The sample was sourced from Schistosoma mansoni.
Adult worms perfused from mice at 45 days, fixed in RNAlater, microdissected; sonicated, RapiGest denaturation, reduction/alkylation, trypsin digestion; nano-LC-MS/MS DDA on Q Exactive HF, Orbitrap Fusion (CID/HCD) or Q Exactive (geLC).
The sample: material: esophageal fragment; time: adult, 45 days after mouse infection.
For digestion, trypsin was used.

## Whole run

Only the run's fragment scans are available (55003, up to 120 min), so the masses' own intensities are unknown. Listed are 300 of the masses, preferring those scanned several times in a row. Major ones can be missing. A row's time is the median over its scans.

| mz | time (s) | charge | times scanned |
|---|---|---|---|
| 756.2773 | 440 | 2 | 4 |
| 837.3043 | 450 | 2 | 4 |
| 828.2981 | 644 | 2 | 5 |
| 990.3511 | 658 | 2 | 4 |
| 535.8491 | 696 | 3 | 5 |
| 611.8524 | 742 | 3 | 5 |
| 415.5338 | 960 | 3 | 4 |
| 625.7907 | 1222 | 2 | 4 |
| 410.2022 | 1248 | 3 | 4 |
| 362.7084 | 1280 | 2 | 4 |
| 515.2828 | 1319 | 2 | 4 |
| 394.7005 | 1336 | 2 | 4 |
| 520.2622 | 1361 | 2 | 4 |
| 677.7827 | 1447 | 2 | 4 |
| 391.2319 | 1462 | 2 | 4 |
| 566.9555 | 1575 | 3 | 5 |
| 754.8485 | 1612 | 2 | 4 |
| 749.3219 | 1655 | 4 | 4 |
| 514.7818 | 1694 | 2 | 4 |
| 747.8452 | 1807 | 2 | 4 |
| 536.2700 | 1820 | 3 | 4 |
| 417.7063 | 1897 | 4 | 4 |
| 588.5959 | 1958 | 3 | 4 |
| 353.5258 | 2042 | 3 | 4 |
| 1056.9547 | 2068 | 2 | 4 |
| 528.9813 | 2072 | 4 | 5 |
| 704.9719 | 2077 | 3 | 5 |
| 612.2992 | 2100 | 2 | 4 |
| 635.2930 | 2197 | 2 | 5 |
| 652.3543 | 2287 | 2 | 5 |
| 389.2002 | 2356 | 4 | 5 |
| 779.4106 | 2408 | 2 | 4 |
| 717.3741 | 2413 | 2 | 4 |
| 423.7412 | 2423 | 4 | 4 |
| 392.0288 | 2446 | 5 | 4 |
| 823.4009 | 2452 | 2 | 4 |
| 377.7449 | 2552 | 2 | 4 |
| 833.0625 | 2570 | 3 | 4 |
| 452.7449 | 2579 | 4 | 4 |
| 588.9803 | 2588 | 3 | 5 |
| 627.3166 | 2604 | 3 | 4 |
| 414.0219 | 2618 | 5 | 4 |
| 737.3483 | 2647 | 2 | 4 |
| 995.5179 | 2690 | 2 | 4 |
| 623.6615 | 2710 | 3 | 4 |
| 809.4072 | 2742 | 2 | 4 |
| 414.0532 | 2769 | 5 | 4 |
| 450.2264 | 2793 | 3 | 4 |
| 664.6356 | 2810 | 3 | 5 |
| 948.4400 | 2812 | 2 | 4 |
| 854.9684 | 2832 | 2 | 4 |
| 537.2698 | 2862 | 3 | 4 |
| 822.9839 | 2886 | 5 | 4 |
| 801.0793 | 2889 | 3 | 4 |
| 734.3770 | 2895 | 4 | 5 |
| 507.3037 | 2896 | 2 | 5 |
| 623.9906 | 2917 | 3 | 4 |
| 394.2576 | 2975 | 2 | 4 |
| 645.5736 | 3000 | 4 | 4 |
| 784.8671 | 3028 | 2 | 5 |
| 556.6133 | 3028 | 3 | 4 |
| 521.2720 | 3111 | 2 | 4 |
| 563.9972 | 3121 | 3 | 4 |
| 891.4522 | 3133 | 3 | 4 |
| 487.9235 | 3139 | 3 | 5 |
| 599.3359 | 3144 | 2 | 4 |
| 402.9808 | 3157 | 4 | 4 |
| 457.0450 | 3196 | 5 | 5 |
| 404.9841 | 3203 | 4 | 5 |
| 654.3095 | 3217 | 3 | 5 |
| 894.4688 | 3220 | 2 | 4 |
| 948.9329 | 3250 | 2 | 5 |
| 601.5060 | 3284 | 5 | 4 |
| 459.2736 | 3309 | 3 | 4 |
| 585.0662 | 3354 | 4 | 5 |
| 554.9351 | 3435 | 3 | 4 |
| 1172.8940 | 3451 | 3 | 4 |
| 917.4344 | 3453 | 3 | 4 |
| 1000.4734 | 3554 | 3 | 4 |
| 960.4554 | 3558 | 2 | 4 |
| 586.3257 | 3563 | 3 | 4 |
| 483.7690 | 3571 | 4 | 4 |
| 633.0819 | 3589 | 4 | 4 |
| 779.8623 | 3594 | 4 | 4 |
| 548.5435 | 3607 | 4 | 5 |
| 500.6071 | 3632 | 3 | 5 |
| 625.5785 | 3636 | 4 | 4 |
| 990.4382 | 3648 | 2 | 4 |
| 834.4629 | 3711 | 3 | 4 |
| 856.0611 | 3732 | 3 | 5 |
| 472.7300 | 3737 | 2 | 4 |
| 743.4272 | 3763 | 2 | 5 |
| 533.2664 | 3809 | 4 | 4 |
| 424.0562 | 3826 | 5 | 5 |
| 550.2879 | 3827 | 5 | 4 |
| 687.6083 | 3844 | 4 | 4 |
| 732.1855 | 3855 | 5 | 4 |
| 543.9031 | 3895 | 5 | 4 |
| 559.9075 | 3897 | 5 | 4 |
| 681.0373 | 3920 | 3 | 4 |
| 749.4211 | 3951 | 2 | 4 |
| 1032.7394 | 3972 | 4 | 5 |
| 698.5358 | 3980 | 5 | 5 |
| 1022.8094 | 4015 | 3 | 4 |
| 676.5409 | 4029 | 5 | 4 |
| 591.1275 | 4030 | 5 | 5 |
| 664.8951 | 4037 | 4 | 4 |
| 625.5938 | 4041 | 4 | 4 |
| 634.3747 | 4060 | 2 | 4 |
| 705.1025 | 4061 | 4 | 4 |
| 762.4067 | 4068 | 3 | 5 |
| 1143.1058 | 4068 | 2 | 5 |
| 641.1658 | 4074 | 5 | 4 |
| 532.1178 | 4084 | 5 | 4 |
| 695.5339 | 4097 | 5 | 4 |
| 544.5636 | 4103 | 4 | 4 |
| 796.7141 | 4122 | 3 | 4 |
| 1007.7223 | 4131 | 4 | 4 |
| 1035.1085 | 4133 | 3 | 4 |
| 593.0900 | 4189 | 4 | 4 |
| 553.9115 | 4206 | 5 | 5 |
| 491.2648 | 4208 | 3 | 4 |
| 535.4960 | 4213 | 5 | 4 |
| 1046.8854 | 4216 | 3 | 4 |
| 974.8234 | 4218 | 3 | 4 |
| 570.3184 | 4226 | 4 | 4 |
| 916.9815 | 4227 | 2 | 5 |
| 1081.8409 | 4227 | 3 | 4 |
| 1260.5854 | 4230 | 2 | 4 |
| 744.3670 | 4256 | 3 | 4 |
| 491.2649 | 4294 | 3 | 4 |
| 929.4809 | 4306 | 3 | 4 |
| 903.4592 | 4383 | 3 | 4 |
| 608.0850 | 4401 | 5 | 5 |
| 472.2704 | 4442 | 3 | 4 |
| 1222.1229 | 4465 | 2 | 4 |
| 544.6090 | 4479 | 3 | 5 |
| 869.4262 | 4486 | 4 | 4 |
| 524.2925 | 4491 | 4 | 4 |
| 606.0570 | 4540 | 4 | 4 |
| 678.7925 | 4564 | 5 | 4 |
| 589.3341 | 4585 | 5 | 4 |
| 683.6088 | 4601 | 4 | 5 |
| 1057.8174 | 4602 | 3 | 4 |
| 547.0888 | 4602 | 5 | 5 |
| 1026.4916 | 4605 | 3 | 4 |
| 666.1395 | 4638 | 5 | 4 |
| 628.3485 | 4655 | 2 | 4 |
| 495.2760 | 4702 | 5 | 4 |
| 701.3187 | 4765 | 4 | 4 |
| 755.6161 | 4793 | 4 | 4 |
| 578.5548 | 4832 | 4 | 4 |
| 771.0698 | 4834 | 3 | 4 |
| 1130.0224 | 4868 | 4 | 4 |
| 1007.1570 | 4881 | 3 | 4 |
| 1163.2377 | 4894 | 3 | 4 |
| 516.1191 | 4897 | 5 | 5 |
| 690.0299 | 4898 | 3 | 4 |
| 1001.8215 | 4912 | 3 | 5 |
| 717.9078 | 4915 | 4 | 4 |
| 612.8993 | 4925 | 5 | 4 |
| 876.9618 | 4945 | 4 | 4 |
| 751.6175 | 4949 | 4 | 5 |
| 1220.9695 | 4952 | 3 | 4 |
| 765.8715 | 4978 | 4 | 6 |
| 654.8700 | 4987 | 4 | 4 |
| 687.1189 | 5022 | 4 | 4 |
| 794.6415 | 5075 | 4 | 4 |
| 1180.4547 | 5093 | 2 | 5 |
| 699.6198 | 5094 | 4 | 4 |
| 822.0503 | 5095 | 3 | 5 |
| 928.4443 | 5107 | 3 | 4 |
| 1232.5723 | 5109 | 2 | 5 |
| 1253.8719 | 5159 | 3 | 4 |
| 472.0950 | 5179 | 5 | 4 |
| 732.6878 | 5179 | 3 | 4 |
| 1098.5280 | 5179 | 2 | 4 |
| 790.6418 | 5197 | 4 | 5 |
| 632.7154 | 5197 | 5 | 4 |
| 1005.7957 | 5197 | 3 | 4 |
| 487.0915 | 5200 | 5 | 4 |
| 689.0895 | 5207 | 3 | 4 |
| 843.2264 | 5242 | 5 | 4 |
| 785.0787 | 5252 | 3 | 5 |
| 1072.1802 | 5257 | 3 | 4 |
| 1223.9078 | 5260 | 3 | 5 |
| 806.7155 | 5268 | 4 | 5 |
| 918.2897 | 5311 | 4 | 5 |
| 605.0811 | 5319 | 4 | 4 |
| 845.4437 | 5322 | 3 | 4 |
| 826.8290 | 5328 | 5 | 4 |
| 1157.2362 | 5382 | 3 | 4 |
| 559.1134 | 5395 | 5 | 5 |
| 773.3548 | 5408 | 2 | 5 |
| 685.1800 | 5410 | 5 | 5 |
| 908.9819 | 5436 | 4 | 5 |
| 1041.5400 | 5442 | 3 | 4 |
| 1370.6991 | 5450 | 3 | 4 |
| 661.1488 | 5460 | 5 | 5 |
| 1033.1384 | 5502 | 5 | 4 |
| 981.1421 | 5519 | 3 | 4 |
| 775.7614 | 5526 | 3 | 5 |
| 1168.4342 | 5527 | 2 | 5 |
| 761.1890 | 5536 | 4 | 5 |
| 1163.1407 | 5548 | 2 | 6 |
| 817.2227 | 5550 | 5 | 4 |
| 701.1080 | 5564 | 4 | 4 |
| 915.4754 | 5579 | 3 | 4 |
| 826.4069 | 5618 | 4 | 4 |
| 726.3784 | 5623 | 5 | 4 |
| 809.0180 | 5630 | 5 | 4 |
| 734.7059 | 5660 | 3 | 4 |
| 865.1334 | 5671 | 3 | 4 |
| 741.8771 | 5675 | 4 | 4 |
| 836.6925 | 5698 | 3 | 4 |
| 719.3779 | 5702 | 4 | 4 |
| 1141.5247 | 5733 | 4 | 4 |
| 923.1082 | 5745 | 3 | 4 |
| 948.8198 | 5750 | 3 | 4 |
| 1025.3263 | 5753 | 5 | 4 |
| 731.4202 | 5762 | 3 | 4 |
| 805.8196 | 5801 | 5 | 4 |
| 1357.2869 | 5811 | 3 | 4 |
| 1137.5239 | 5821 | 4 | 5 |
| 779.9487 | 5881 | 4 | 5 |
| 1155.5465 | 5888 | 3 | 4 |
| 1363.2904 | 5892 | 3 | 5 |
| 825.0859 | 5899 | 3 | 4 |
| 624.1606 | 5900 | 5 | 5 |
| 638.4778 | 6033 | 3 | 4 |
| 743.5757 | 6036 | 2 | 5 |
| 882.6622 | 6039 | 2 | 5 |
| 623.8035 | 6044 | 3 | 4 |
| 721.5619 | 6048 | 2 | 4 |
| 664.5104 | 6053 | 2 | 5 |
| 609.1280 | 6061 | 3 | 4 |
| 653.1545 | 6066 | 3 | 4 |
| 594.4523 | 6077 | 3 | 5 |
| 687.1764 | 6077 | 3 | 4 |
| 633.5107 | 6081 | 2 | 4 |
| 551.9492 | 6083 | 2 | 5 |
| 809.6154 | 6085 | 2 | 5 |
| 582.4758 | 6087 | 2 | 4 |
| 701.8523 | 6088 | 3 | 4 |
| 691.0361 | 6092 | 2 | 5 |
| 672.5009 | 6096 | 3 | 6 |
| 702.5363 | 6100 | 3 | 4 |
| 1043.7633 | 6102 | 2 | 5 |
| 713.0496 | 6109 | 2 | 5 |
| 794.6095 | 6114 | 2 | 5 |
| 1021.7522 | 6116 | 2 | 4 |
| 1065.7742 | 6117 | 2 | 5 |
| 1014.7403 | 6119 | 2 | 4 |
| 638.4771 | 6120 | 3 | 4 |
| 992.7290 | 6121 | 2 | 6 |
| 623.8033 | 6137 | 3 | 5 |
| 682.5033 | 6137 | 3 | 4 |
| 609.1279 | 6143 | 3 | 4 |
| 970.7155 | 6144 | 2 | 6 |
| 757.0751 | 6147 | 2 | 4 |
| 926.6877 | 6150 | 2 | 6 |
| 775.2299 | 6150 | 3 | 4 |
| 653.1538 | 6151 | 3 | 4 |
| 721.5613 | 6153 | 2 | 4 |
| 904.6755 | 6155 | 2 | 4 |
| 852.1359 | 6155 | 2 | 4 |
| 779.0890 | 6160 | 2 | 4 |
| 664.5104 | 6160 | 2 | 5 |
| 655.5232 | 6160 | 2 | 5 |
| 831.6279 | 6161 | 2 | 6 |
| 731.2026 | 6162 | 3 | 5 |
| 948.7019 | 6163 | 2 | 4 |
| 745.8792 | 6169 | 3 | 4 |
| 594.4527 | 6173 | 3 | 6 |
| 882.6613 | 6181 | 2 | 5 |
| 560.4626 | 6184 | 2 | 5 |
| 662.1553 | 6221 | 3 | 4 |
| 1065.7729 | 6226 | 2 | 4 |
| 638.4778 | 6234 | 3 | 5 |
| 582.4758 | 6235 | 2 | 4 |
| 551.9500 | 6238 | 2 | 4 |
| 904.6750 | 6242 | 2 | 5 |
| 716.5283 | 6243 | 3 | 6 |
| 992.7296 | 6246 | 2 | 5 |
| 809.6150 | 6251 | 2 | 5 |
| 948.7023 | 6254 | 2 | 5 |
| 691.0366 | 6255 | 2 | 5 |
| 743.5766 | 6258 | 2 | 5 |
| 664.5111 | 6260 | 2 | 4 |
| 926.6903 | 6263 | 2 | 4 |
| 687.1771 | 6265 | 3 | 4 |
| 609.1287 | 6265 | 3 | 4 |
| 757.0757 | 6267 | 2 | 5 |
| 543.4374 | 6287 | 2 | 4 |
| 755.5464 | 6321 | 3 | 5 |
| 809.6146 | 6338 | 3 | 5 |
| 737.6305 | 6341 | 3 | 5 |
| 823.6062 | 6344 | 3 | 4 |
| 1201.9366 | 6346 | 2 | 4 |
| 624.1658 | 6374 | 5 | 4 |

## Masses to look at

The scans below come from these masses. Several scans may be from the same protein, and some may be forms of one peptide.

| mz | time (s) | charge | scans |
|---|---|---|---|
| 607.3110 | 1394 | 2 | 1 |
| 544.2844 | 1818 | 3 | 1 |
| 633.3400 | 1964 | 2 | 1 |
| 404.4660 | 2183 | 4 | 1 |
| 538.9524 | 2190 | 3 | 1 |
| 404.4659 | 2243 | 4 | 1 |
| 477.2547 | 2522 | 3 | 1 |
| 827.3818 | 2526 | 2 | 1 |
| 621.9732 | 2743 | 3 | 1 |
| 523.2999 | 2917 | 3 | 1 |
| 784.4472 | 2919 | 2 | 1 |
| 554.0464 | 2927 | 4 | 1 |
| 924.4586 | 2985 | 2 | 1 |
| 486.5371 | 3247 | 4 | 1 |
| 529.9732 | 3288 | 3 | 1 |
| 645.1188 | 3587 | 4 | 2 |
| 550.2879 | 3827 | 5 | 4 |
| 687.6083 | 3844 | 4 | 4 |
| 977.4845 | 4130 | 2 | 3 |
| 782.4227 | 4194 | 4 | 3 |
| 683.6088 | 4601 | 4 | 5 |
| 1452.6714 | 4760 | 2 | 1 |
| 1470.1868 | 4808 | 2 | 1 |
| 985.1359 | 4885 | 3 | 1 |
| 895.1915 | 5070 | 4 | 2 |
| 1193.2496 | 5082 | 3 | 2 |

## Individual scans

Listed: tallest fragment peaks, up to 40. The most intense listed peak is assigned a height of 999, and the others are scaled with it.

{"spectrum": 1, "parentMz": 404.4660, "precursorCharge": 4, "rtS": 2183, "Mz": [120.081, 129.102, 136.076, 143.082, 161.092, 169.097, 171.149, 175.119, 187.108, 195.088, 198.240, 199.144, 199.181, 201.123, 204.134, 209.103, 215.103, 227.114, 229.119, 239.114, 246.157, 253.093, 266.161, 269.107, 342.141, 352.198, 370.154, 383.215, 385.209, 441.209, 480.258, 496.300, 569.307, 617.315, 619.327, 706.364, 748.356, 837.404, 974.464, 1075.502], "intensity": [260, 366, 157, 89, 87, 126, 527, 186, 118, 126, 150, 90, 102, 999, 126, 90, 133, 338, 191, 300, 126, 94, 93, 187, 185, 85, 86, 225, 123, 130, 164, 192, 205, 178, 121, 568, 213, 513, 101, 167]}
Likeliest peptide: VVDLITHMHKVDHA
Estimated confidence: very high, 99%
Protein: Glyceraldehyde-3-phosphate dehydrogenase (P20287)
Peaks accounted for: y6 706.364, a2 171.149, y7 837.404, y2 227.114, y5 569.307, y3 342.141, y9 1075.502, int HKVD 480.258, y4 441.209, y8 974.464, b2 199.144, y2-H2O 209.103, int THM 370.154, int ITH 352.198

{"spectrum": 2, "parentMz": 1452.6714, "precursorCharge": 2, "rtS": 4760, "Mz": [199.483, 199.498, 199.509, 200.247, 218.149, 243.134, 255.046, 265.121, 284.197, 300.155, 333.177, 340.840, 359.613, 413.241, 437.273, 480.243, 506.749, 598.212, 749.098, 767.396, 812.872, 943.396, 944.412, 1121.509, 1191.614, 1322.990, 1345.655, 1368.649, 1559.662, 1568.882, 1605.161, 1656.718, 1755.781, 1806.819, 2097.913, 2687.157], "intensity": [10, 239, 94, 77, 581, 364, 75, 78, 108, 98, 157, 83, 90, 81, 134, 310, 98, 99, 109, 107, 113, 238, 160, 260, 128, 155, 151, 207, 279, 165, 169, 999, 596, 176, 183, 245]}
Likeliest peptide: GILEYTEDEVVSSDFVGSTSSSIFDAK + a sodium ion in place of a proton (+21.982 Da) (site open)
Estimated confidence: low, 40%
Protein: Glyceraldehyde-3-phosphate dehydrogenase (P20287), if the peptide is right
Peaks accounted for: y16 1656.718, y17 1755.781, y2 218.149, int LE 243.134, y4 480.243, b14 1559.662, b25 2687.157, y3 333.177, y13 1345.655, b3 284.197, y7 767.396, b4 413.241

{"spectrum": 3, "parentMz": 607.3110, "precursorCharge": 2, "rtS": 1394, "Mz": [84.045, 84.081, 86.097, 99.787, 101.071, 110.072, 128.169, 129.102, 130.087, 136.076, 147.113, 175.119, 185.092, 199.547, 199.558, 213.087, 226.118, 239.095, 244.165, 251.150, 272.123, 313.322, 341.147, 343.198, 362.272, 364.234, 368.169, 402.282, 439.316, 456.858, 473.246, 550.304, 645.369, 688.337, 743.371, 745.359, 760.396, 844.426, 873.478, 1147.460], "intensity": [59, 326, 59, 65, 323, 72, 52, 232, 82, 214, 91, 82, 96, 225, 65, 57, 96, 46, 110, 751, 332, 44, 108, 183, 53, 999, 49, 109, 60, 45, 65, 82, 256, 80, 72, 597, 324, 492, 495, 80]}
Likeliest peptide: DPQLDQDRVK
Estimated confidence: very high, 99%
Protein: Cytochrome b-c1 complex subunit Rieske, mitochondrial (G4VNI0)
Peaks accounted for: y7 873.478, Imm-K-NH3 84.081, y6 760.396, Imm-Q 101.071, y5 645.369, y1-H2O 129.102, y3 402.282, b3 341.147, a2 185.092, y1 147.113, y1-NH3 130.087, y6-NH3 743.371, Imm-Q-NH3 84.045, Imm-L/I 86.097, b2 213.087

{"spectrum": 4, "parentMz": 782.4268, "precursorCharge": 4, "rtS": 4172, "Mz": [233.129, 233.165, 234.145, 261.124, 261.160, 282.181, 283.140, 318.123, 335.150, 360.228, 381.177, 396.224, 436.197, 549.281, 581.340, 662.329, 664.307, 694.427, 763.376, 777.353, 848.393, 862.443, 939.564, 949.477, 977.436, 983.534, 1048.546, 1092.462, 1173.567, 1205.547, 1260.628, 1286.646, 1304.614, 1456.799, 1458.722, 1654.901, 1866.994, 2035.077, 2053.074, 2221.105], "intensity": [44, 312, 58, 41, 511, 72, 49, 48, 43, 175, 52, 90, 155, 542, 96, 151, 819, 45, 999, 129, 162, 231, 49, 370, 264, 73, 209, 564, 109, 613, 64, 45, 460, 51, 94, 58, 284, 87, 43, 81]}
Likeliest peptide: VIPALNGKLTGMAFRVPTPDVSVVDLTC[+57.0215]R
Estimated confidence: high, 90%
Protein: Glyceraldehyde-3-phosphate dehydrogenase (P20287)
Peaks accounted for: y6 763.376, y5 664.307, y4 549.281, y8 949.477, y7 862.443, y9 1048.546, y3 436.197, int PALNGK 581.340, y13 1458.722, int PALN 396.224, y20 2221.105, int IPA 282.181, y11 1260.628, y2-NH3 318.123, y2 335.150
Looks chimeric with: IFVLDEADQMLDR (2+, m/z 782.89): b2 261.160, b3 360.228, y5 662.329, y6 777.353, y7 848.393, y8 977.436, y9 1092.462, y10 1205.547, y11 1304.614

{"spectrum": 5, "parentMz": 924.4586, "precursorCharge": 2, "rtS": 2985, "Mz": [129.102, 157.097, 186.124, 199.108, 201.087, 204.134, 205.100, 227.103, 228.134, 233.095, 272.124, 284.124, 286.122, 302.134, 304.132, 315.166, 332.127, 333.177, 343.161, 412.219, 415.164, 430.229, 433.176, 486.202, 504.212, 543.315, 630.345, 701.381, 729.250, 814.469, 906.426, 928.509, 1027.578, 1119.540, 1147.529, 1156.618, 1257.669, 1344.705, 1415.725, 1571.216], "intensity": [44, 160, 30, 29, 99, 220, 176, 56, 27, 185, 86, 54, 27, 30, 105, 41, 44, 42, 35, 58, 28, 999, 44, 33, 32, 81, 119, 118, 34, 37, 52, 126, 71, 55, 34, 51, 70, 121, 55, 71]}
Likeliest peptide: TMAEASTEVNLASIPEGK
Estimated confidence: very high, 99%
Protein: Cytochrome b-c1 complex subunit Rieske, mitochondrial (G4VNI0)
Peaks accounted for: y4 430.229, y2 204.134, b2 233.095, a2 205.100, y9 928.509, y13 1344.705, y6 630.345, y7 701.381, b3 304.132, int AE 201.087, int AEA 272.124, y5 543.315, y10 1027.578, y12 1257.669, y4-H2O 412.219, int PE 227.103, y14 1415.725, a11 1119.540, int PEG 284.124, y11 1156.618, b4 433.176, y1-H2O 129.102, int MAE 332.127, y3 333.177, y3-H2O 315.166, y8 814.469, int EVN 343.161, b11 1147.529, b5-H2O 486.202, b5 504.212, y2-H2O 186.124, int PE-CO 199.108, b4-H2O 415.164, b3-H2O 286.122, int NL 228.134

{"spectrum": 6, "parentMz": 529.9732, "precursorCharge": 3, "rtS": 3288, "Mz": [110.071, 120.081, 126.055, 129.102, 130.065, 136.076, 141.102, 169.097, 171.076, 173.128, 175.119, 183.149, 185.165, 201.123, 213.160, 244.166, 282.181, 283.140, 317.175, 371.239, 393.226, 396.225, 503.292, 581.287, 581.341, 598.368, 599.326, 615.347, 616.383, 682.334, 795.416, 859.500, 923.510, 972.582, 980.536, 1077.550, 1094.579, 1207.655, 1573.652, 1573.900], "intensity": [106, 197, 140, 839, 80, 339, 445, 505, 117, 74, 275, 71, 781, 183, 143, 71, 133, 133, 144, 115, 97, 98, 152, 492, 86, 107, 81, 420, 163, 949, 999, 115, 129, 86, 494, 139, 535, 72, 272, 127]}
Likeliest peptide: VIPALNGKLTGMAFR
Estimated confidence: very high, 99%
Protein: Glyceraldehyde-3-phosphate dehydrogenase (P20287)
Peaks accounted for: y7 795.416, y6 682.334, a2 185.165, y10 1094.579, int PA 169.097, y9 980.536, y5 581.287, int PA-CO 141.102, y1 175.119, Imm-F 120.081, b2 213.160, y10-NH3 1077.550, int IPA 282.181, y8 923.510, int PALN 396.225, y3 393.226, int PALNGK 581.341, y11 1207.655

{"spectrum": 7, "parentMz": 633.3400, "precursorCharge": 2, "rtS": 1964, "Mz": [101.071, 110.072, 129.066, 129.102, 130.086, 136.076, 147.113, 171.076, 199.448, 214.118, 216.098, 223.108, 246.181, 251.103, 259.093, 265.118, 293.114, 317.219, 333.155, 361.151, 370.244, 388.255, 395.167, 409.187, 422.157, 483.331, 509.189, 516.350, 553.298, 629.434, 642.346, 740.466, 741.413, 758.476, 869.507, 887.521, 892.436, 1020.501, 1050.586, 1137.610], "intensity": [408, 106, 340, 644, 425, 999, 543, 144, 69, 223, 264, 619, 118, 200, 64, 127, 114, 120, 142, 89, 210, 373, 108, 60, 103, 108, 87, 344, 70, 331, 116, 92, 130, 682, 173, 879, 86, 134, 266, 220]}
Likeliest peptide: GASYEEIKAAVK
Estimated confidence: very high, 99%
Protein: Glyceraldehyde-3-phosphate dehydrogenase (P20287)
Peaks accounted for: Imm-Y 136.076, y8 887.521, y7 758.476, y1-H2O 129.102, int SY-CO 223.108, y1 147.113, y1-NH3 130.086, a2 101.071, y4 388.255, y5 516.350, b2 129.066, y6 629.434, y9 1050.586, b3 216.098, y10 1137.610, y4-H2O 370.244, int SY 251.103, y8-H2O 869.507, b10 1020.501, int YE-CO 265.118, y3 317.219, y2 246.181, int YE 293.114, int YEE 422.157, y7-H2O 740.466, b4-H2O 361.151, int SYEE 509.189, int EE 259.093

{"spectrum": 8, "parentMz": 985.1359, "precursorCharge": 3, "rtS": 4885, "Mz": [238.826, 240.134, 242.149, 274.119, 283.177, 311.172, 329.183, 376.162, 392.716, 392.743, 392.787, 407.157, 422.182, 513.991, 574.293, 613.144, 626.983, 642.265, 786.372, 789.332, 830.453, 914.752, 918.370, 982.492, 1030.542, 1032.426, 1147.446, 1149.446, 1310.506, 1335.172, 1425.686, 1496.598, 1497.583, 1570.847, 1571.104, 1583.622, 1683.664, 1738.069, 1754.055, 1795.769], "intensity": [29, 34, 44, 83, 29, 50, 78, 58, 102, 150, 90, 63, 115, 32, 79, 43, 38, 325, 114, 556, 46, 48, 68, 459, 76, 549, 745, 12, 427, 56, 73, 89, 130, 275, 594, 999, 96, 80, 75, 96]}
Likeliest peptide: AGISLNNNFVKLVSWYDNEFGYSC[+57.0215]R
Estimated confidence: very high, 99%
Protein: Glyceraldehyde-3-phosphate dehydrogenase (P20287)
Peaks accounted for: y12 1583.622, y9 1147.446, y6 789.332, y8 1032.426, y10 1310.506, y5 642.265, y3 422.182, y14 1795.769, y11 1496.598, int SW 274.119, b4 329.183, b10 1030.542, y7 918.370, int NNF 376.162, b4-H2O 311.172, b3 242.149

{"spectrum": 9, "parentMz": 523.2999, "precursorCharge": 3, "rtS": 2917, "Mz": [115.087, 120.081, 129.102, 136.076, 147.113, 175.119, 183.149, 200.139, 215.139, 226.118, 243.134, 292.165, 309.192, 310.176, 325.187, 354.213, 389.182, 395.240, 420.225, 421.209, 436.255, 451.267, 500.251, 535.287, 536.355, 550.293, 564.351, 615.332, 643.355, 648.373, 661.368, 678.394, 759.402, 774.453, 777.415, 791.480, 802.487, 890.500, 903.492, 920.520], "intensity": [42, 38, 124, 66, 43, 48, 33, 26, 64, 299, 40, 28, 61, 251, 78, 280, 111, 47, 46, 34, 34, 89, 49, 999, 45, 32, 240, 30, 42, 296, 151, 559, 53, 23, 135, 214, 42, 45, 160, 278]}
Likeliest peptide: KGPAPLNLEIPQYK
Estimated confidence: very high, 99%
Protein: Cytochrome b-c1 complex subunit Rieske, mitochondrial (G4VNI0)
Peaks accounted for: y4 535.287, b7 678.394, int PQ 226.118, y5 648.373, b4 354.213, b9 920.520, y2 310.176, b6 564.351, b8 791.480, b9-NH3 903.492, b7-NH3 661.368, y6 777.415, y1-H2O 129.102, int PQY 389.182, b5 451.267, int PLN 325.187, Imm-Y 136.076, int LE-CO 215.139, y6-H2O 759.402, y3-H2O 420.225, a6 536.355, y7 890.500, y1 147.113, y11 2+ 643.355, int LE 243.134, y3-NH3 421.209, y2-H2O 292.165, b8-NH3 774.453

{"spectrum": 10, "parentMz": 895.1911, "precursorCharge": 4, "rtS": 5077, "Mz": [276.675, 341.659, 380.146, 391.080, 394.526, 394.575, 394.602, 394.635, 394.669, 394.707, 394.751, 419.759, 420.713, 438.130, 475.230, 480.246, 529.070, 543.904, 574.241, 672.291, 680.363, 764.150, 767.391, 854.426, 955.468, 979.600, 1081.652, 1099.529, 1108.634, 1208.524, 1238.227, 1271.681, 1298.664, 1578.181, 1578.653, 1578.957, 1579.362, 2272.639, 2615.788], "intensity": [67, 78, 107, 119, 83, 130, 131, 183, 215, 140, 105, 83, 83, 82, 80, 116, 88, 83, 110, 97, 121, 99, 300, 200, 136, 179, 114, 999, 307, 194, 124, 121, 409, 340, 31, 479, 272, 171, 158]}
Likeliest peptide: AAASGPLKGILEYTEDEVVSSDFVGSTSSSIFDAK
Estimated confidence: high, 90%
Protein: Glyceraldehyde-3-phosphate dehydrogenase (P20287)
Peaks accounted for: y11 1099.529, b12 1108.634, y7 767.391, y8 854.426, b11 979.600, y9 955.468, y6 680.363, b13 1271.681, y4 480.246

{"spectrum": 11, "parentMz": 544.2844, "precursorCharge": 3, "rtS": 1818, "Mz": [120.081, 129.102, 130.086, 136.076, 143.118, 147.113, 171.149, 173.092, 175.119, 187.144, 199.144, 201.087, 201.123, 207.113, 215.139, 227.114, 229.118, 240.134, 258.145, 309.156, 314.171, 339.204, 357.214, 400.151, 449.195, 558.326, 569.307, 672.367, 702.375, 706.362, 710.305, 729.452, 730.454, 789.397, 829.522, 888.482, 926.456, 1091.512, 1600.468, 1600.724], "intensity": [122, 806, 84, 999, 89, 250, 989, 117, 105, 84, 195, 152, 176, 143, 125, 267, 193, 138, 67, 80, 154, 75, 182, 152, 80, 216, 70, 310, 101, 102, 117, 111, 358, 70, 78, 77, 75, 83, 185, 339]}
Against scan 1, the neutral mass is about 16.00 Da heavier. The peaks in common include scan 1's b2, y2, y5 and y6. Moved by the same mass: that scan's y9 to 1091.512.
Likeliest peptide: VVDLITHM[+15.9949]HKVDHA
Estimated confidence: high, 90%
Protein: Glyceraldehyde-3-phosphate dehydrogenase (P20287)
Peaks accounted for: a2 171.149, y2 227.114, b2 199.144, b3 314.171, y6 706.362, y9 1091.512, y8-CH4SO 926.456, y5 569.307, y7-CH4SO 789.397

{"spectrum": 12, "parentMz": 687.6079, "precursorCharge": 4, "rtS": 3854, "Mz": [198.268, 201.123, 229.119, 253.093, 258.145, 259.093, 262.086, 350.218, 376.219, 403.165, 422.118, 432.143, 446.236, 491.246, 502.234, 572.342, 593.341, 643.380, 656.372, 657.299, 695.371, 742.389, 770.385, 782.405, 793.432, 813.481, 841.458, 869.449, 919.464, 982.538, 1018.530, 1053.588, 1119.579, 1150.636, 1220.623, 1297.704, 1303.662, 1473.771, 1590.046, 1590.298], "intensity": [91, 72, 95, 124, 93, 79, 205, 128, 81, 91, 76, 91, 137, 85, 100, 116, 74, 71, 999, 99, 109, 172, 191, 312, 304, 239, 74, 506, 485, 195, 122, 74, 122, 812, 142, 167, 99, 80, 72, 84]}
Likeliest peptide: VIHDKFEIVEGLM[+15.9949]TTVHSFTATQK
Estimated confidence: high, 90%
Protein: Glyceraldehyde-3-phosphate dehydrogenase (P20287)
Peaks accounted for: b7 869.449, y8 919.464, y7 782.405, b8 982.538, y11 1220.623, b3 350.218, y10 1119.579, y9 1018.530, y6 695.371, y12-CH4SO 1303.662, y2-NH3 258.145, y3 376.219, y14-CH4SO 1473.771, b5 593.341, a7 841.458

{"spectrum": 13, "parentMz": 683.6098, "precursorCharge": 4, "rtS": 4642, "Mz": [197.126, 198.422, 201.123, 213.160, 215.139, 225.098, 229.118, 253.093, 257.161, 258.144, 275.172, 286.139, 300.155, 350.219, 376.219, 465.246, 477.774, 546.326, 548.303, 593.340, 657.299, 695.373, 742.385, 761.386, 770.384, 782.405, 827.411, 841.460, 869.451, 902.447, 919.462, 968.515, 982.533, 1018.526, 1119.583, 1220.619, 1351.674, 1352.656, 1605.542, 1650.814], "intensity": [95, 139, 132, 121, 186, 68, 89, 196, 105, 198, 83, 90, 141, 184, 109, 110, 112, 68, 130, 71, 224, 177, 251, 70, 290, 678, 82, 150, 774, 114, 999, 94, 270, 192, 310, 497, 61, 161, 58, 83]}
Against scan 12, this peptide measures about 15.99 Da lighter. Recurring here: that scan's b8, y3, y6, y7, y8, y9, y10 and y11.
Likeliest peptide: VIHDKFEIVEGLMTTVHSFTATQK
Estimated confidence: very high, 99%
Protein: Glyceraldehyde-3-phosphate dehydrogenase (P20287)
Peaks accounted for: y8 919.462, b7 869.451, y7 782.405, y11 1220.619, y10 1119.583, b8 982.533, y2-NH3 258.144, int HD 253.093, y9 1018.526, b3 350.219, y6 695.373, a7 841.460, int EGL 300.155, int TV 201.123, y5 548.303, b2 213.160, b4 465.246, y3 376.219, y2-H2O 257.161, int VEG 286.139, int VE 229.118, y2 275.172, y15 1650.814, b5 593.340, y14 2+ 761.386, int HS 225.098, y12 1351.674

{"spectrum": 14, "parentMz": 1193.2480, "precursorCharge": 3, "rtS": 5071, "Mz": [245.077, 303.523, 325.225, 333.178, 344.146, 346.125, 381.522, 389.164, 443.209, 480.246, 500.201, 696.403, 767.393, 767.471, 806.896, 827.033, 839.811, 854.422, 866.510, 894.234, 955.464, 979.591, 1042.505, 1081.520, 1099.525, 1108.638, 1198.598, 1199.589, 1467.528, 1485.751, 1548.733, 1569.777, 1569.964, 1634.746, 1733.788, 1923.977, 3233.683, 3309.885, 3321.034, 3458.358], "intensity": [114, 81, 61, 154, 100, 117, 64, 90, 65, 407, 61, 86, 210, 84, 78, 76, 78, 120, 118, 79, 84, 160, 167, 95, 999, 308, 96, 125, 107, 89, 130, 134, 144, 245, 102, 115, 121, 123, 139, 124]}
The same neutral mass as scan 10, at another charge and at about the same time. Shared peaks include scan 10's b11, b12, y4, y7, y8, y9 and y11.
Likeliest peptide: AAASGPLKGILEYTEDEVVSSDFVGSTSSSIFDAK
Estimated confidence: high, 90%
Protein: Glyceraldehyde-3-phosphate dehydrogenase (P20287)
Peaks accounted for: y11 1099.525, y4 480.246, b12 1108.638, y16 1634.746, y7 767.393, y10 1042.505, b11 979.591, y3 333.178, y8 854.422, b10 866.510, int TED 346.125, int ED 245.077, int DEV 344.146, y12 1198.598, y11-H2O 1081.520, int VSSD 389.164, b8 696.403, y9 955.464

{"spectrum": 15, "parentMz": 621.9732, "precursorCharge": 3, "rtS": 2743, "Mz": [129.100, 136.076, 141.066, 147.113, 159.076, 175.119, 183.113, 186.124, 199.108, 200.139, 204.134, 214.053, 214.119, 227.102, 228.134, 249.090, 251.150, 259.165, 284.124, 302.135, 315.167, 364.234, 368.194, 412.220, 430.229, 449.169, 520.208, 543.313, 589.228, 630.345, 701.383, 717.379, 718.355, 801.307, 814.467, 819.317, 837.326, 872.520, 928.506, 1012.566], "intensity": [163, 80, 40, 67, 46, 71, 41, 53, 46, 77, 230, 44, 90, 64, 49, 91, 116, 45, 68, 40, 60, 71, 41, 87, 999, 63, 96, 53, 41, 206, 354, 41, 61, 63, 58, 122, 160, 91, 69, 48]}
Against scan 5, the neutral mass is about 16.00 Da heavier. The peaks in common include that scan's y2, y4, y5, y6, y7, y8 and y9. Shifted by that mass: scan 5's b2 to 249.090, b4 to 449.169, b5 to 520.208.
Likeliest peptide: TM[+15.9949]AEASTEVNLASIPEGK
Estimated confidence: very high, 99%
Protein: Cytochrome b-c1 complex subunit Rieske, mitochondrial (G4VNI0)
Peaks accounted for: y4 430.229, y7 701.383, y2 204.134, y6 630.345, b8 837.326, b8-H2O 819.317, b5 520.208, b2 249.090, int VN 214.119, y4-H2O 412.220, int NL-CO 200.139, y9 928.506, int PEG 284.124, y1 147.113, int PE 227.102, b4 449.169, y3-H2O 315.167, y8 814.467, y5 543.313, y2-H2O 186.124, int NL 228.134, int PE-CO 199.108, int AS 159.076, b6-H2O 589.228, int AS-H2O 141.066

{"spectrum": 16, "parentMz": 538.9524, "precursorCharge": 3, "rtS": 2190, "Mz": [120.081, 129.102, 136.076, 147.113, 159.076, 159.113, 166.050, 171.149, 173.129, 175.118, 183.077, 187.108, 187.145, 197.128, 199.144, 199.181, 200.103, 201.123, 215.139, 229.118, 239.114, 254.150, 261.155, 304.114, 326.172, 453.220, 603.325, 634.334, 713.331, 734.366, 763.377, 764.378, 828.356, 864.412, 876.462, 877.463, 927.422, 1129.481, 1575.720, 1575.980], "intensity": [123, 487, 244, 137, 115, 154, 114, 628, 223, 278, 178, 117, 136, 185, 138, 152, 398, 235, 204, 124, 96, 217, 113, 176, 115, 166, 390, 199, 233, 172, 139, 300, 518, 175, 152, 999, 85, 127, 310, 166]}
Likeliest peptide: VVDLITHMHKVDHA
Estimated confidence: low, 60%
Protein: Glyceraldehyde-3-phosphate dehydrogenase (P20287), if the peptide is right
Peaks accounted for: a2 171.149, b2 199.144

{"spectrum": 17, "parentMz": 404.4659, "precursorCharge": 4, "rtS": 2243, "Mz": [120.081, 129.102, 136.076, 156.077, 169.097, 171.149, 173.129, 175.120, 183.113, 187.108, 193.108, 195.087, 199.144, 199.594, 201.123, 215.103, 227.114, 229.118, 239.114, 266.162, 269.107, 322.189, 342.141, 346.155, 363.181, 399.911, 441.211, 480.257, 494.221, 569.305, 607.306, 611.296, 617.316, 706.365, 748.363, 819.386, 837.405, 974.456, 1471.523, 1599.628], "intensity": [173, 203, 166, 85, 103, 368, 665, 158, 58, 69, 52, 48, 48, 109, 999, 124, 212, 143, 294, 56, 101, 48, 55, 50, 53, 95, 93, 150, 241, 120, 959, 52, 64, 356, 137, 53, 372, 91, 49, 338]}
Same precursor as scan 1. The peaks in common include that scan's b2, y2, y3, y4, y5, y6, y7 and y8.
Likeliest peptide: VVDLITHMHKVDHA
Estimated confidence: very high, 99%
Protein: Glyceraldehyde-3-phosphate dehydrogenase (P20287)
Peaks accounted for: y7 837.405, a2 171.149, y6 706.365, y2 227.114, int HKVD 480.257, y5 569.305, y4 441.211, y8 974.456, y3 342.141, b2 199.144

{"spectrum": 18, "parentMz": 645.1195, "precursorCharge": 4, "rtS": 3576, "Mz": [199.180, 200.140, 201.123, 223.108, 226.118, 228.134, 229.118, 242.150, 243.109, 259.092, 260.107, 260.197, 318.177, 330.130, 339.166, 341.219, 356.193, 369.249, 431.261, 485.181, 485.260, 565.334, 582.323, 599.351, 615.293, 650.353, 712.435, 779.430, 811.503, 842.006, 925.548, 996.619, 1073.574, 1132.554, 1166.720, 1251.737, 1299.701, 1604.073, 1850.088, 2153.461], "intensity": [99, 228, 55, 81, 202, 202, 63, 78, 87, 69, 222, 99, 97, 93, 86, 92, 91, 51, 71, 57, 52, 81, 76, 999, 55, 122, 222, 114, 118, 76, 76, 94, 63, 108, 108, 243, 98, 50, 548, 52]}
Likeliest peptide: GAMQNIIPASTGAAKAVGKVIPALNGK
Estimated confidence: high, 90%
Protein: Glyceraldehyde-3-phosphate dehydrogenase (P20287)
Peaks accounted for: y6 599.351, y20 1850.088, int AK 200.140, y7 712.435, b3 260.107, int NI 228.134, y8 811.503, y12 1166.720, y3 318.177, y10 996.619, int NII 341.219, int QNI 356.193, int QN 243.109, y6-NH3 582.323, y20 2+ 925.548, y4 431.261, b5-NH3 485.181, b6 615.293

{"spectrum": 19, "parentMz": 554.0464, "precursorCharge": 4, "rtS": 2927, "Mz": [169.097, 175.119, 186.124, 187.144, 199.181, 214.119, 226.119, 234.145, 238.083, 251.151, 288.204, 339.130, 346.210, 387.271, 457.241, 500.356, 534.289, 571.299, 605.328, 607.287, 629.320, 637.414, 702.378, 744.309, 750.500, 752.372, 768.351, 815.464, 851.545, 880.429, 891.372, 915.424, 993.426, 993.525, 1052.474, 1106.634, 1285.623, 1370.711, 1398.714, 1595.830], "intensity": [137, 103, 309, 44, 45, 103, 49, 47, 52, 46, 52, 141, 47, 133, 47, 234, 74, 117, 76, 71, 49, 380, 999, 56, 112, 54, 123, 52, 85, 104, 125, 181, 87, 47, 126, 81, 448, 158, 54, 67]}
Likeliest peptide: LWRDGRGAMQNIIPASTGAAK
Estimated confidence: high, 90%
Protein: Glyceraldehyde-3-phosphate dehydrogenase (P20287)
Peaks accounted for: y8 702.378, b11 1285.623, a12 1370.711, b4 571.299, y7 605.328, y6 534.289, b12 1398.714, y9 815.464, y4 346.210

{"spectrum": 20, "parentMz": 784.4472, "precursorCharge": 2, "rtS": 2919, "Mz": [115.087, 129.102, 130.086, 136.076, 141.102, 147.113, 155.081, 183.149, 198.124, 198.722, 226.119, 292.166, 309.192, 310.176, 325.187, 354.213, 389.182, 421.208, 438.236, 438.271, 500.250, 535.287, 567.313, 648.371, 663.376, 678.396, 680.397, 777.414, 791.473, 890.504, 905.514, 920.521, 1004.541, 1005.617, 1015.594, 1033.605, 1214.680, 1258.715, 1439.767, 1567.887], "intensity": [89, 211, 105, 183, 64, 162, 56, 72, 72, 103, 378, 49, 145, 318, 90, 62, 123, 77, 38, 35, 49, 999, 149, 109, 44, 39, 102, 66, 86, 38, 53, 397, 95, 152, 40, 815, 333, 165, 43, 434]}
Same neutral mass as scan 9, at another charge and at about the same time. The peaks in common include scan 9's b8, b9, y1, y2, y4, y5, y6 and y7.
Likeliest peptide: KGPAPLNLEIPQYK
Estimated confidence: very high, 99%
Protein: Cytochrome b-c1 complex subunit Rieske, mitochondrial (G4VNI0)
Peaks accounted for: y4 535.287, b10 1033.605, precursor 1567.887, b9 920.521, int PQ 226.119, y10 1214.680, y2 310.176, y1-H2O 129.102, Imm-Y 136.076, b12 1258.715, y1 147.113, int PLNLE 567.313, int PQY 389.182, y5 648.371, y1-NH3 130.086, int PLNLEI 680.397, y8 1004.541, int PLN 325.187, b8 791.473, y3-NH3 421.208, int PQ-CO 198.124, y6 777.414, b4 354.213, int GP 155.081, y2-H2O 292.166, b10-H2O 1015.594, b7 678.396, y3 438.236, y7 890.504, int PLNL 438.271

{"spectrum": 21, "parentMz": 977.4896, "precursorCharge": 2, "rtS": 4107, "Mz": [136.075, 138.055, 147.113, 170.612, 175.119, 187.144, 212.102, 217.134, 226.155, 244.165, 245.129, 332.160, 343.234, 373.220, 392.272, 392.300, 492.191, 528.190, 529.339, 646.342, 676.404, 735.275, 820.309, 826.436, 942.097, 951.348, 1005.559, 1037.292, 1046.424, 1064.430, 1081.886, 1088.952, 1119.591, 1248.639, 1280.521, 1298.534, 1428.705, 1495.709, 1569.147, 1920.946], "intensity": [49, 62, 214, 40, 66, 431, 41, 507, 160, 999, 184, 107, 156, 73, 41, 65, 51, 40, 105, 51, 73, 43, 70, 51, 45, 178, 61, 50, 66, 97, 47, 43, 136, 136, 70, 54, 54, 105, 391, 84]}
Likeliest peptide: TIPFSC[+57.0215]ENTDLFSVVPK
Estimated confidence: very high, 99%
Protein: Cytochrome b-c1 complex subunit Rieske, mitochondrial (G4VNI0)
Peaks accounted for: y2 244.165, int PF-CO 217.134, a2 187.144, y1 147.113, int PF 245.129, y2-H2O 226.155, y3 343.234, y11 1248.639, int PFS 332.160, y13 1495.709, y5 529.339, y6 676.404, y9 1005.559, int PFSC[+57.0215] 492.191, int PFSC[+57.0215]EN 735.275

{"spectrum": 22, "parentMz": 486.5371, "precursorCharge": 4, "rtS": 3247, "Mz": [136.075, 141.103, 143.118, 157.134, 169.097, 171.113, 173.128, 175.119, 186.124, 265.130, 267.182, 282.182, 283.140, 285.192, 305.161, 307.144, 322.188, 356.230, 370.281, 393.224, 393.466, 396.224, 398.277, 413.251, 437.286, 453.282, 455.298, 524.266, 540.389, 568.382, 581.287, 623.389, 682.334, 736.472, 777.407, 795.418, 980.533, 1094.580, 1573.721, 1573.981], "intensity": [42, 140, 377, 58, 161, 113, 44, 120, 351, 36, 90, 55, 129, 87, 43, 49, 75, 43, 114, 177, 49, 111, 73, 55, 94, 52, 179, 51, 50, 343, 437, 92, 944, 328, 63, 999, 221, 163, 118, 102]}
Compared with scan 6, the neutral mass is about 355.22 Da heavier. Shared peaks include scan 6's y1, y3, y5, y6, y7, y9 and y10. Moved by the same mass: that scan's b2 to 568.382 (b6 here).
Likeliest peptide: AVGKVIPALNGKLTGMAFR
Estimated confidence: very high, 99%
Protein: Glyceraldehyde-3-phosphate dehydrogenase (P20287)
Peaks accounted for: y7 795.418, y6 682.334, y5 581.287, a2 143.118, int GK 186.124, b6 568.382, b8 736.472, y9 980.533, b5 455.298, y3 393.224, y10 1094.580, int PA 169.097, int PA-CO 141.103, y1 175.119, b2 171.113, int PALN 396.224, b5-H2O 437.286, int VGK 285.192, y2 322.188, int GKVI 398.277, y7-H2O 777.407, int LNGK 413.251, int IPA 282.182, y4 524.266, a6 540.389, b4 356.230, y2-NH3 305.161

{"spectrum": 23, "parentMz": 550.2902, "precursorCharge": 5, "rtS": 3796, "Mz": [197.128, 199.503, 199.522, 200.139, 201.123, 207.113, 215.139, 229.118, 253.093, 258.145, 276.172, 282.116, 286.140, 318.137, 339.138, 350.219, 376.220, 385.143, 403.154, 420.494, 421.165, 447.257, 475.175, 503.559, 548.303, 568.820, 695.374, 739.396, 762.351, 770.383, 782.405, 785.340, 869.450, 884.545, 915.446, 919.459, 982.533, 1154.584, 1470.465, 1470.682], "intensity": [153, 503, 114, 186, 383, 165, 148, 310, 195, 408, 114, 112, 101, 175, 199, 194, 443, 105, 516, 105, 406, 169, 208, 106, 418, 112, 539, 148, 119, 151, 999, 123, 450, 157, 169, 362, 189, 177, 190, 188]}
The same neutral mass as scan 12, in a different charge state. Recurring here: scan 12's b3, b7, b8, y3, y6, y7 and y8.
Likeliest peptide: VIHDKFEIVEGLM[+15.9949]TTVHSFTATQK
Estimated confidence: high, 90%
Protein: Glyceraldehyde-3-phosphate dehydrogenase (P20287)
Peaks accounted for: y7 782.405, y6 695.374, b7 869.450, y3 376.220, y5 548.303, y2-NH3 258.145, int TV 201.123, y8 919.459, int VE 229.118, int HD 253.093, b3 350.219, b8 982.533, y4 447.257, int KF 276.172, int VEG 286.140

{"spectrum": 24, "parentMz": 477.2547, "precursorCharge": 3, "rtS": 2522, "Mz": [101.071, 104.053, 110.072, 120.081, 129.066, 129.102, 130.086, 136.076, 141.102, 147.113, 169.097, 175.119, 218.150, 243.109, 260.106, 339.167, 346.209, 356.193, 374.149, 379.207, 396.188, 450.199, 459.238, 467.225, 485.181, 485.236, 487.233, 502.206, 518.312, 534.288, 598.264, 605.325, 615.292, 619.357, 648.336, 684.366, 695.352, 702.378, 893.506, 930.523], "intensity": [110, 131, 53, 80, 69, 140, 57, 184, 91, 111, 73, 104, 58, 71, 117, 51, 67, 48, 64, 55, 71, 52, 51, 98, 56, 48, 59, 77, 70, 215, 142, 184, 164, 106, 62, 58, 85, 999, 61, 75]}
Against scan 19, this peptide measures about 783.41 Da lighter. Shared peaks include scan 19's y4, y6, y7 and y8. Moved by the same mass: that scan's b11 to 502.206 (b5 here), b12 to 615.292 (b6 here).
Likeliest peptide: GAMQNIIPASTGAAK
Estimated confidence: very high, 99%
Protein: Glyceraldehyde-3-phosphate dehydrogenase (P20287)
Peaks accounted for: y8 702.378, y6 534.288, y7 605.325, b6 615.292, b6-NH3 598.264, y1-H2O 129.102, Imm-M 104.053, b3 260.106, y1 147.113, a2 101.071, int PA-CO 141.102, b5 502.206, int PA 169.097, int QN 243.109, b2 129.066, y4 346.209, int MQN 374.149, int MQNI 487.233, y2 218.150, y8-H2O 684.366, y1-NH3 130.086, b5-NH3 485.181, int PASTGA 485.236, int QNI 356.193

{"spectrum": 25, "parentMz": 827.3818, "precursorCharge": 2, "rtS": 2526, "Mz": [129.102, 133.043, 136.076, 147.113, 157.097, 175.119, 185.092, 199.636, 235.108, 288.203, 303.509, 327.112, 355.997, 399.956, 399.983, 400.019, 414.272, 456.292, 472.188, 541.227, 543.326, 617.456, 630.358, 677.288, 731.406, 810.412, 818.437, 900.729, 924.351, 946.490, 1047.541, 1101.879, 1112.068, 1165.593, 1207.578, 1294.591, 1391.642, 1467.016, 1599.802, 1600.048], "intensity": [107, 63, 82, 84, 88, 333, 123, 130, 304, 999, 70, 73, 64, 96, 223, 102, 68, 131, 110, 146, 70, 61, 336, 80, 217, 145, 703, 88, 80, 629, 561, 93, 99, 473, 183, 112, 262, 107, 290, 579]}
Likeliest peptide: DFPSC[+57.0215]TQSTSSPLAR
Estimated confidence: very high, 99%
Protein: NFU1 iron-sulfur cluster scaffold homolog, mitochondrial (A0A3Q0KTK2)
Peaks accounted for: y8 818.437, y9 946.490, y10 1047.541, y6 630.358, y1 175.119, a2 235.108, y13 1391.642, y7 731.406, y11 1207.578, y4 456.292, int PS 185.092, y12 1294.591, int PS-CO 157.097, y5 543.326, Imm-C(cam) 133.043

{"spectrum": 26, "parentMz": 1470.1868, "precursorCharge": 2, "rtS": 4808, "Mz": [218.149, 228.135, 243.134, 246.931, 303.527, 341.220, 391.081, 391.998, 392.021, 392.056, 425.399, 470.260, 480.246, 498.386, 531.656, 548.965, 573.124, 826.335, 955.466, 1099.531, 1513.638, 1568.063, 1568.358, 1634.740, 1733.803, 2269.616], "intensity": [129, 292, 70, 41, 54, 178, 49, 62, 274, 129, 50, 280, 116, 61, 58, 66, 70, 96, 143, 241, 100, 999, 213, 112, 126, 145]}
Likeliest peptide: [+57.0215]-GILEYTEDEVVSSDFVGSTSSSIFDAK
Estimated confidence: low, 40%
Protein: Glyceraldehyde-3-phosphate dehydrogenase (P20287), if the peptide is right
Peaks accounted for: b2 228.135, b4 470.260, y11 1099.531, b3 341.220, y9 955.466, y2 218.149, y17 1733.803, y4 480.246, y16 1634.740

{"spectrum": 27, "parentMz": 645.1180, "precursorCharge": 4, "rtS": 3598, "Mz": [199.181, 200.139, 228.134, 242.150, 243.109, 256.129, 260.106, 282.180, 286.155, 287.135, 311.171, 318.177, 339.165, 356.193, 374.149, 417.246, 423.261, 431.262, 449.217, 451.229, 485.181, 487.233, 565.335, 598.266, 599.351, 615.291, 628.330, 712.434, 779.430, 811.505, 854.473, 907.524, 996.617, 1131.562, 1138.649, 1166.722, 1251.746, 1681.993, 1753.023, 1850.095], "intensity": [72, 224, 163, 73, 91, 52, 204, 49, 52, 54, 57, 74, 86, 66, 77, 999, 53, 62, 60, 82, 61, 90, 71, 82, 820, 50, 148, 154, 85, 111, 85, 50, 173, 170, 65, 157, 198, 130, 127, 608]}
The same precursor as scan 18 and at about the same time. Shared peaks include scan 18's y3, y4, y6, y7, y8, y10, y12 and y20.
Likeliest peptide: GAMQNIIPASTGAAKAVGKVIPALNGK
Estimated confidence: high, 90%
Protein: Glyceraldehyde-3-phosphate dehydrogenase (P20287)
Peaks accounted for: y6 599.351, y20 1850.095, int AK 200.139, b3 260.106, y10 996.617, int NI 228.134, y12 1166.722, y7 712.434, y18 1681.993, y19 1753.023, y8 811.505, int QN 243.109, int MQNI 487.233, b6-NH3 598.266, int MQN 374.149, y3 318.177, int QNI 356.193, y4 431.262, b5-NH3 485.181, int PAS 256.129, b6 615.291, int IPA 282.180

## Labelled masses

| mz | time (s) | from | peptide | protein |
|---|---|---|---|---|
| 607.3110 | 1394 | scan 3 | DPQLDQDRVK | Cytochrome b-c1 complex subunit Rieske, mitochondrial (G4VNI0) |
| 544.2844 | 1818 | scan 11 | VVDLITHM[+15.9949]HKVDHA | Glyceraldehyde-3-phosphate dehydrogenase (P20287) |
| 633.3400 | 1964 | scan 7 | GASYEEIKAAVK | Glyceraldehyde-3-phosphate dehydrogenase (P20287) |
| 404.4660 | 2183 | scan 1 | VVDLITHMHKVDHA | Glyceraldehyde-3-phosphate dehydrogenase (P20287) |
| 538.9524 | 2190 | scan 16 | VVDLITHMHKVDHA (uncertain) | Glyceraldehyde-3-phosphate dehydrogenase (P20287), if the peptide is right |
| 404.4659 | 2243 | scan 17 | VVDLITHMHKVDHA | Glyceraldehyde-3-phosphate dehydrogenase (P20287) |
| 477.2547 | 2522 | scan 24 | GAMQNIIPASTGAAK | Glyceraldehyde-3-phosphate dehydrogenase (P20287) |
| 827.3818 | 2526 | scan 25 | DFPSC[+57.0215]TQSTSSPLAR | NFU1 iron-sulfur cluster scaffold homolog, mitochondrial (A0A3Q0KTK2) |
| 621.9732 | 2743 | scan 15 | TM[+15.9949]AEASTEVNLASIPEGK | Cytochrome b-c1 complex subunit Rieske, mitochondrial (G4VNI0) |
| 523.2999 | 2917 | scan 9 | KGPAPLNLEIPQYK | Cytochrome b-c1 complex subunit Rieske, mitochondrial (G4VNI0) |
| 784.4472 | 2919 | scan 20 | KGPAPLNLEIPQYK | Cytochrome b-c1 complex subunit Rieske, mitochondrial (G4VNI0) |
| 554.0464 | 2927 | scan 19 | LWRDGRGAMQNIIPASTGAAK | Glyceraldehyde-3-phosphate dehydrogenase (P20287) |
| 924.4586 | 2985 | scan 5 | TMAEASTEVNLASIPEGK | Cytochrome b-c1 complex subunit Rieske, mitochondrial (G4VNI0) |
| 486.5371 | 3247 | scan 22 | AVGKVIPALNGKLTGMAFR | Glyceraldehyde-3-phosphate dehydrogenase (P20287) |
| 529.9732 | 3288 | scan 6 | VIPALNGKLTGMAFR | Glyceraldehyde-3-phosphate dehydrogenase (P20287) |
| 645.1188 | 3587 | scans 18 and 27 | GAMQNIIPASTGAAKAVGKVIPALNGK | Glyceraldehyde-3-phosphate dehydrogenase (P20287) |
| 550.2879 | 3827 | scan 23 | VIHDKFEIVEGLM[+15.9949]TTVHSFTATQK | Glyceraldehyde-3-phosphate dehydrogenase (P20287) |
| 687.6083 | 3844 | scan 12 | VIHDKFEIVEGLM[+15.9949]TTVHSFTATQK | Glyceraldehyde-3-phosphate dehydrogenase (P20287) |
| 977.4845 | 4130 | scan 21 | TIPFSC[+57.0215]ENTDLFSVVPK | Cytochrome b-c1 complex subunit Rieske, mitochondrial (G4VNI0) |
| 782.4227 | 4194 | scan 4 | VIPALNGKLTGMAFRVPTPDVSVVDLTC[+57.0215]R | Glyceraldehyde-3-phosphate dehydrogenase (P20287) |
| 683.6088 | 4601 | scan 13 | VIHDKFEIVEGLMTTVHSFTATQK | Glyceraldehyde-3-phosphate dehydrogenase (P20287) |
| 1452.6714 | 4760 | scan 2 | GILEYTEDEVVSSDFVGSTSSSIFDAK, carrying a sodium ion in place of a proton (+21.982 Da) at an undetermined site (only a guess) | Glyceraldehyde-3-phosphate dehydrogenase (P20287), if the peptide is right |
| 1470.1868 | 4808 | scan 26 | [+57.0215]-GILEYTEDEVVSSDFVGSTSSSIFDAK (only a guess) | Glyceraldehyde-3-phosphate dehydrogenase (P20287), if the peptide is right |
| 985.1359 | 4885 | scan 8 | AGISLNNNFVKLVSWYDNEFGYSC[+57.0215]R | Glyceraldehyde-3-phosphate dehydrogenase (P20287) |
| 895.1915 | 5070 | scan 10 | AAASGPLKGILEYTEDEVVSSDFVGSTSSSIFDAK | Glyceraldehyde-3-phosphate dehydrogenase (P20287) |
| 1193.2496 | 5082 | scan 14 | AAASGPLKGILEYTEDEVVSSDFVGSTSSSIFDAK | Glyceraldehyde-3-phosphate dehydrogenase (P20287) |

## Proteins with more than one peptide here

- Scans 1, 4, 6, 7, 8, 10, 11, 12, 13, 14, 17, 18, 19, 22, 23, 24 and 27: 11 peptides of Glyceraldehyde-3-phosphate dehydrogenase (P20287). These scans cover residues 164-187, 196-249 and 253-338 of its 338 residues. Scans 2, 16 and 26 may belong here too.
- Scans 3, 5, 9, 15, 20 and 21: 4 peptides of Cytochrome b-c1 complex subunit Rieske, mitochondrial (G4VNI0). These scans cover residues 15-31, 141-158, 192-201 and 247-260 of its 270 residues.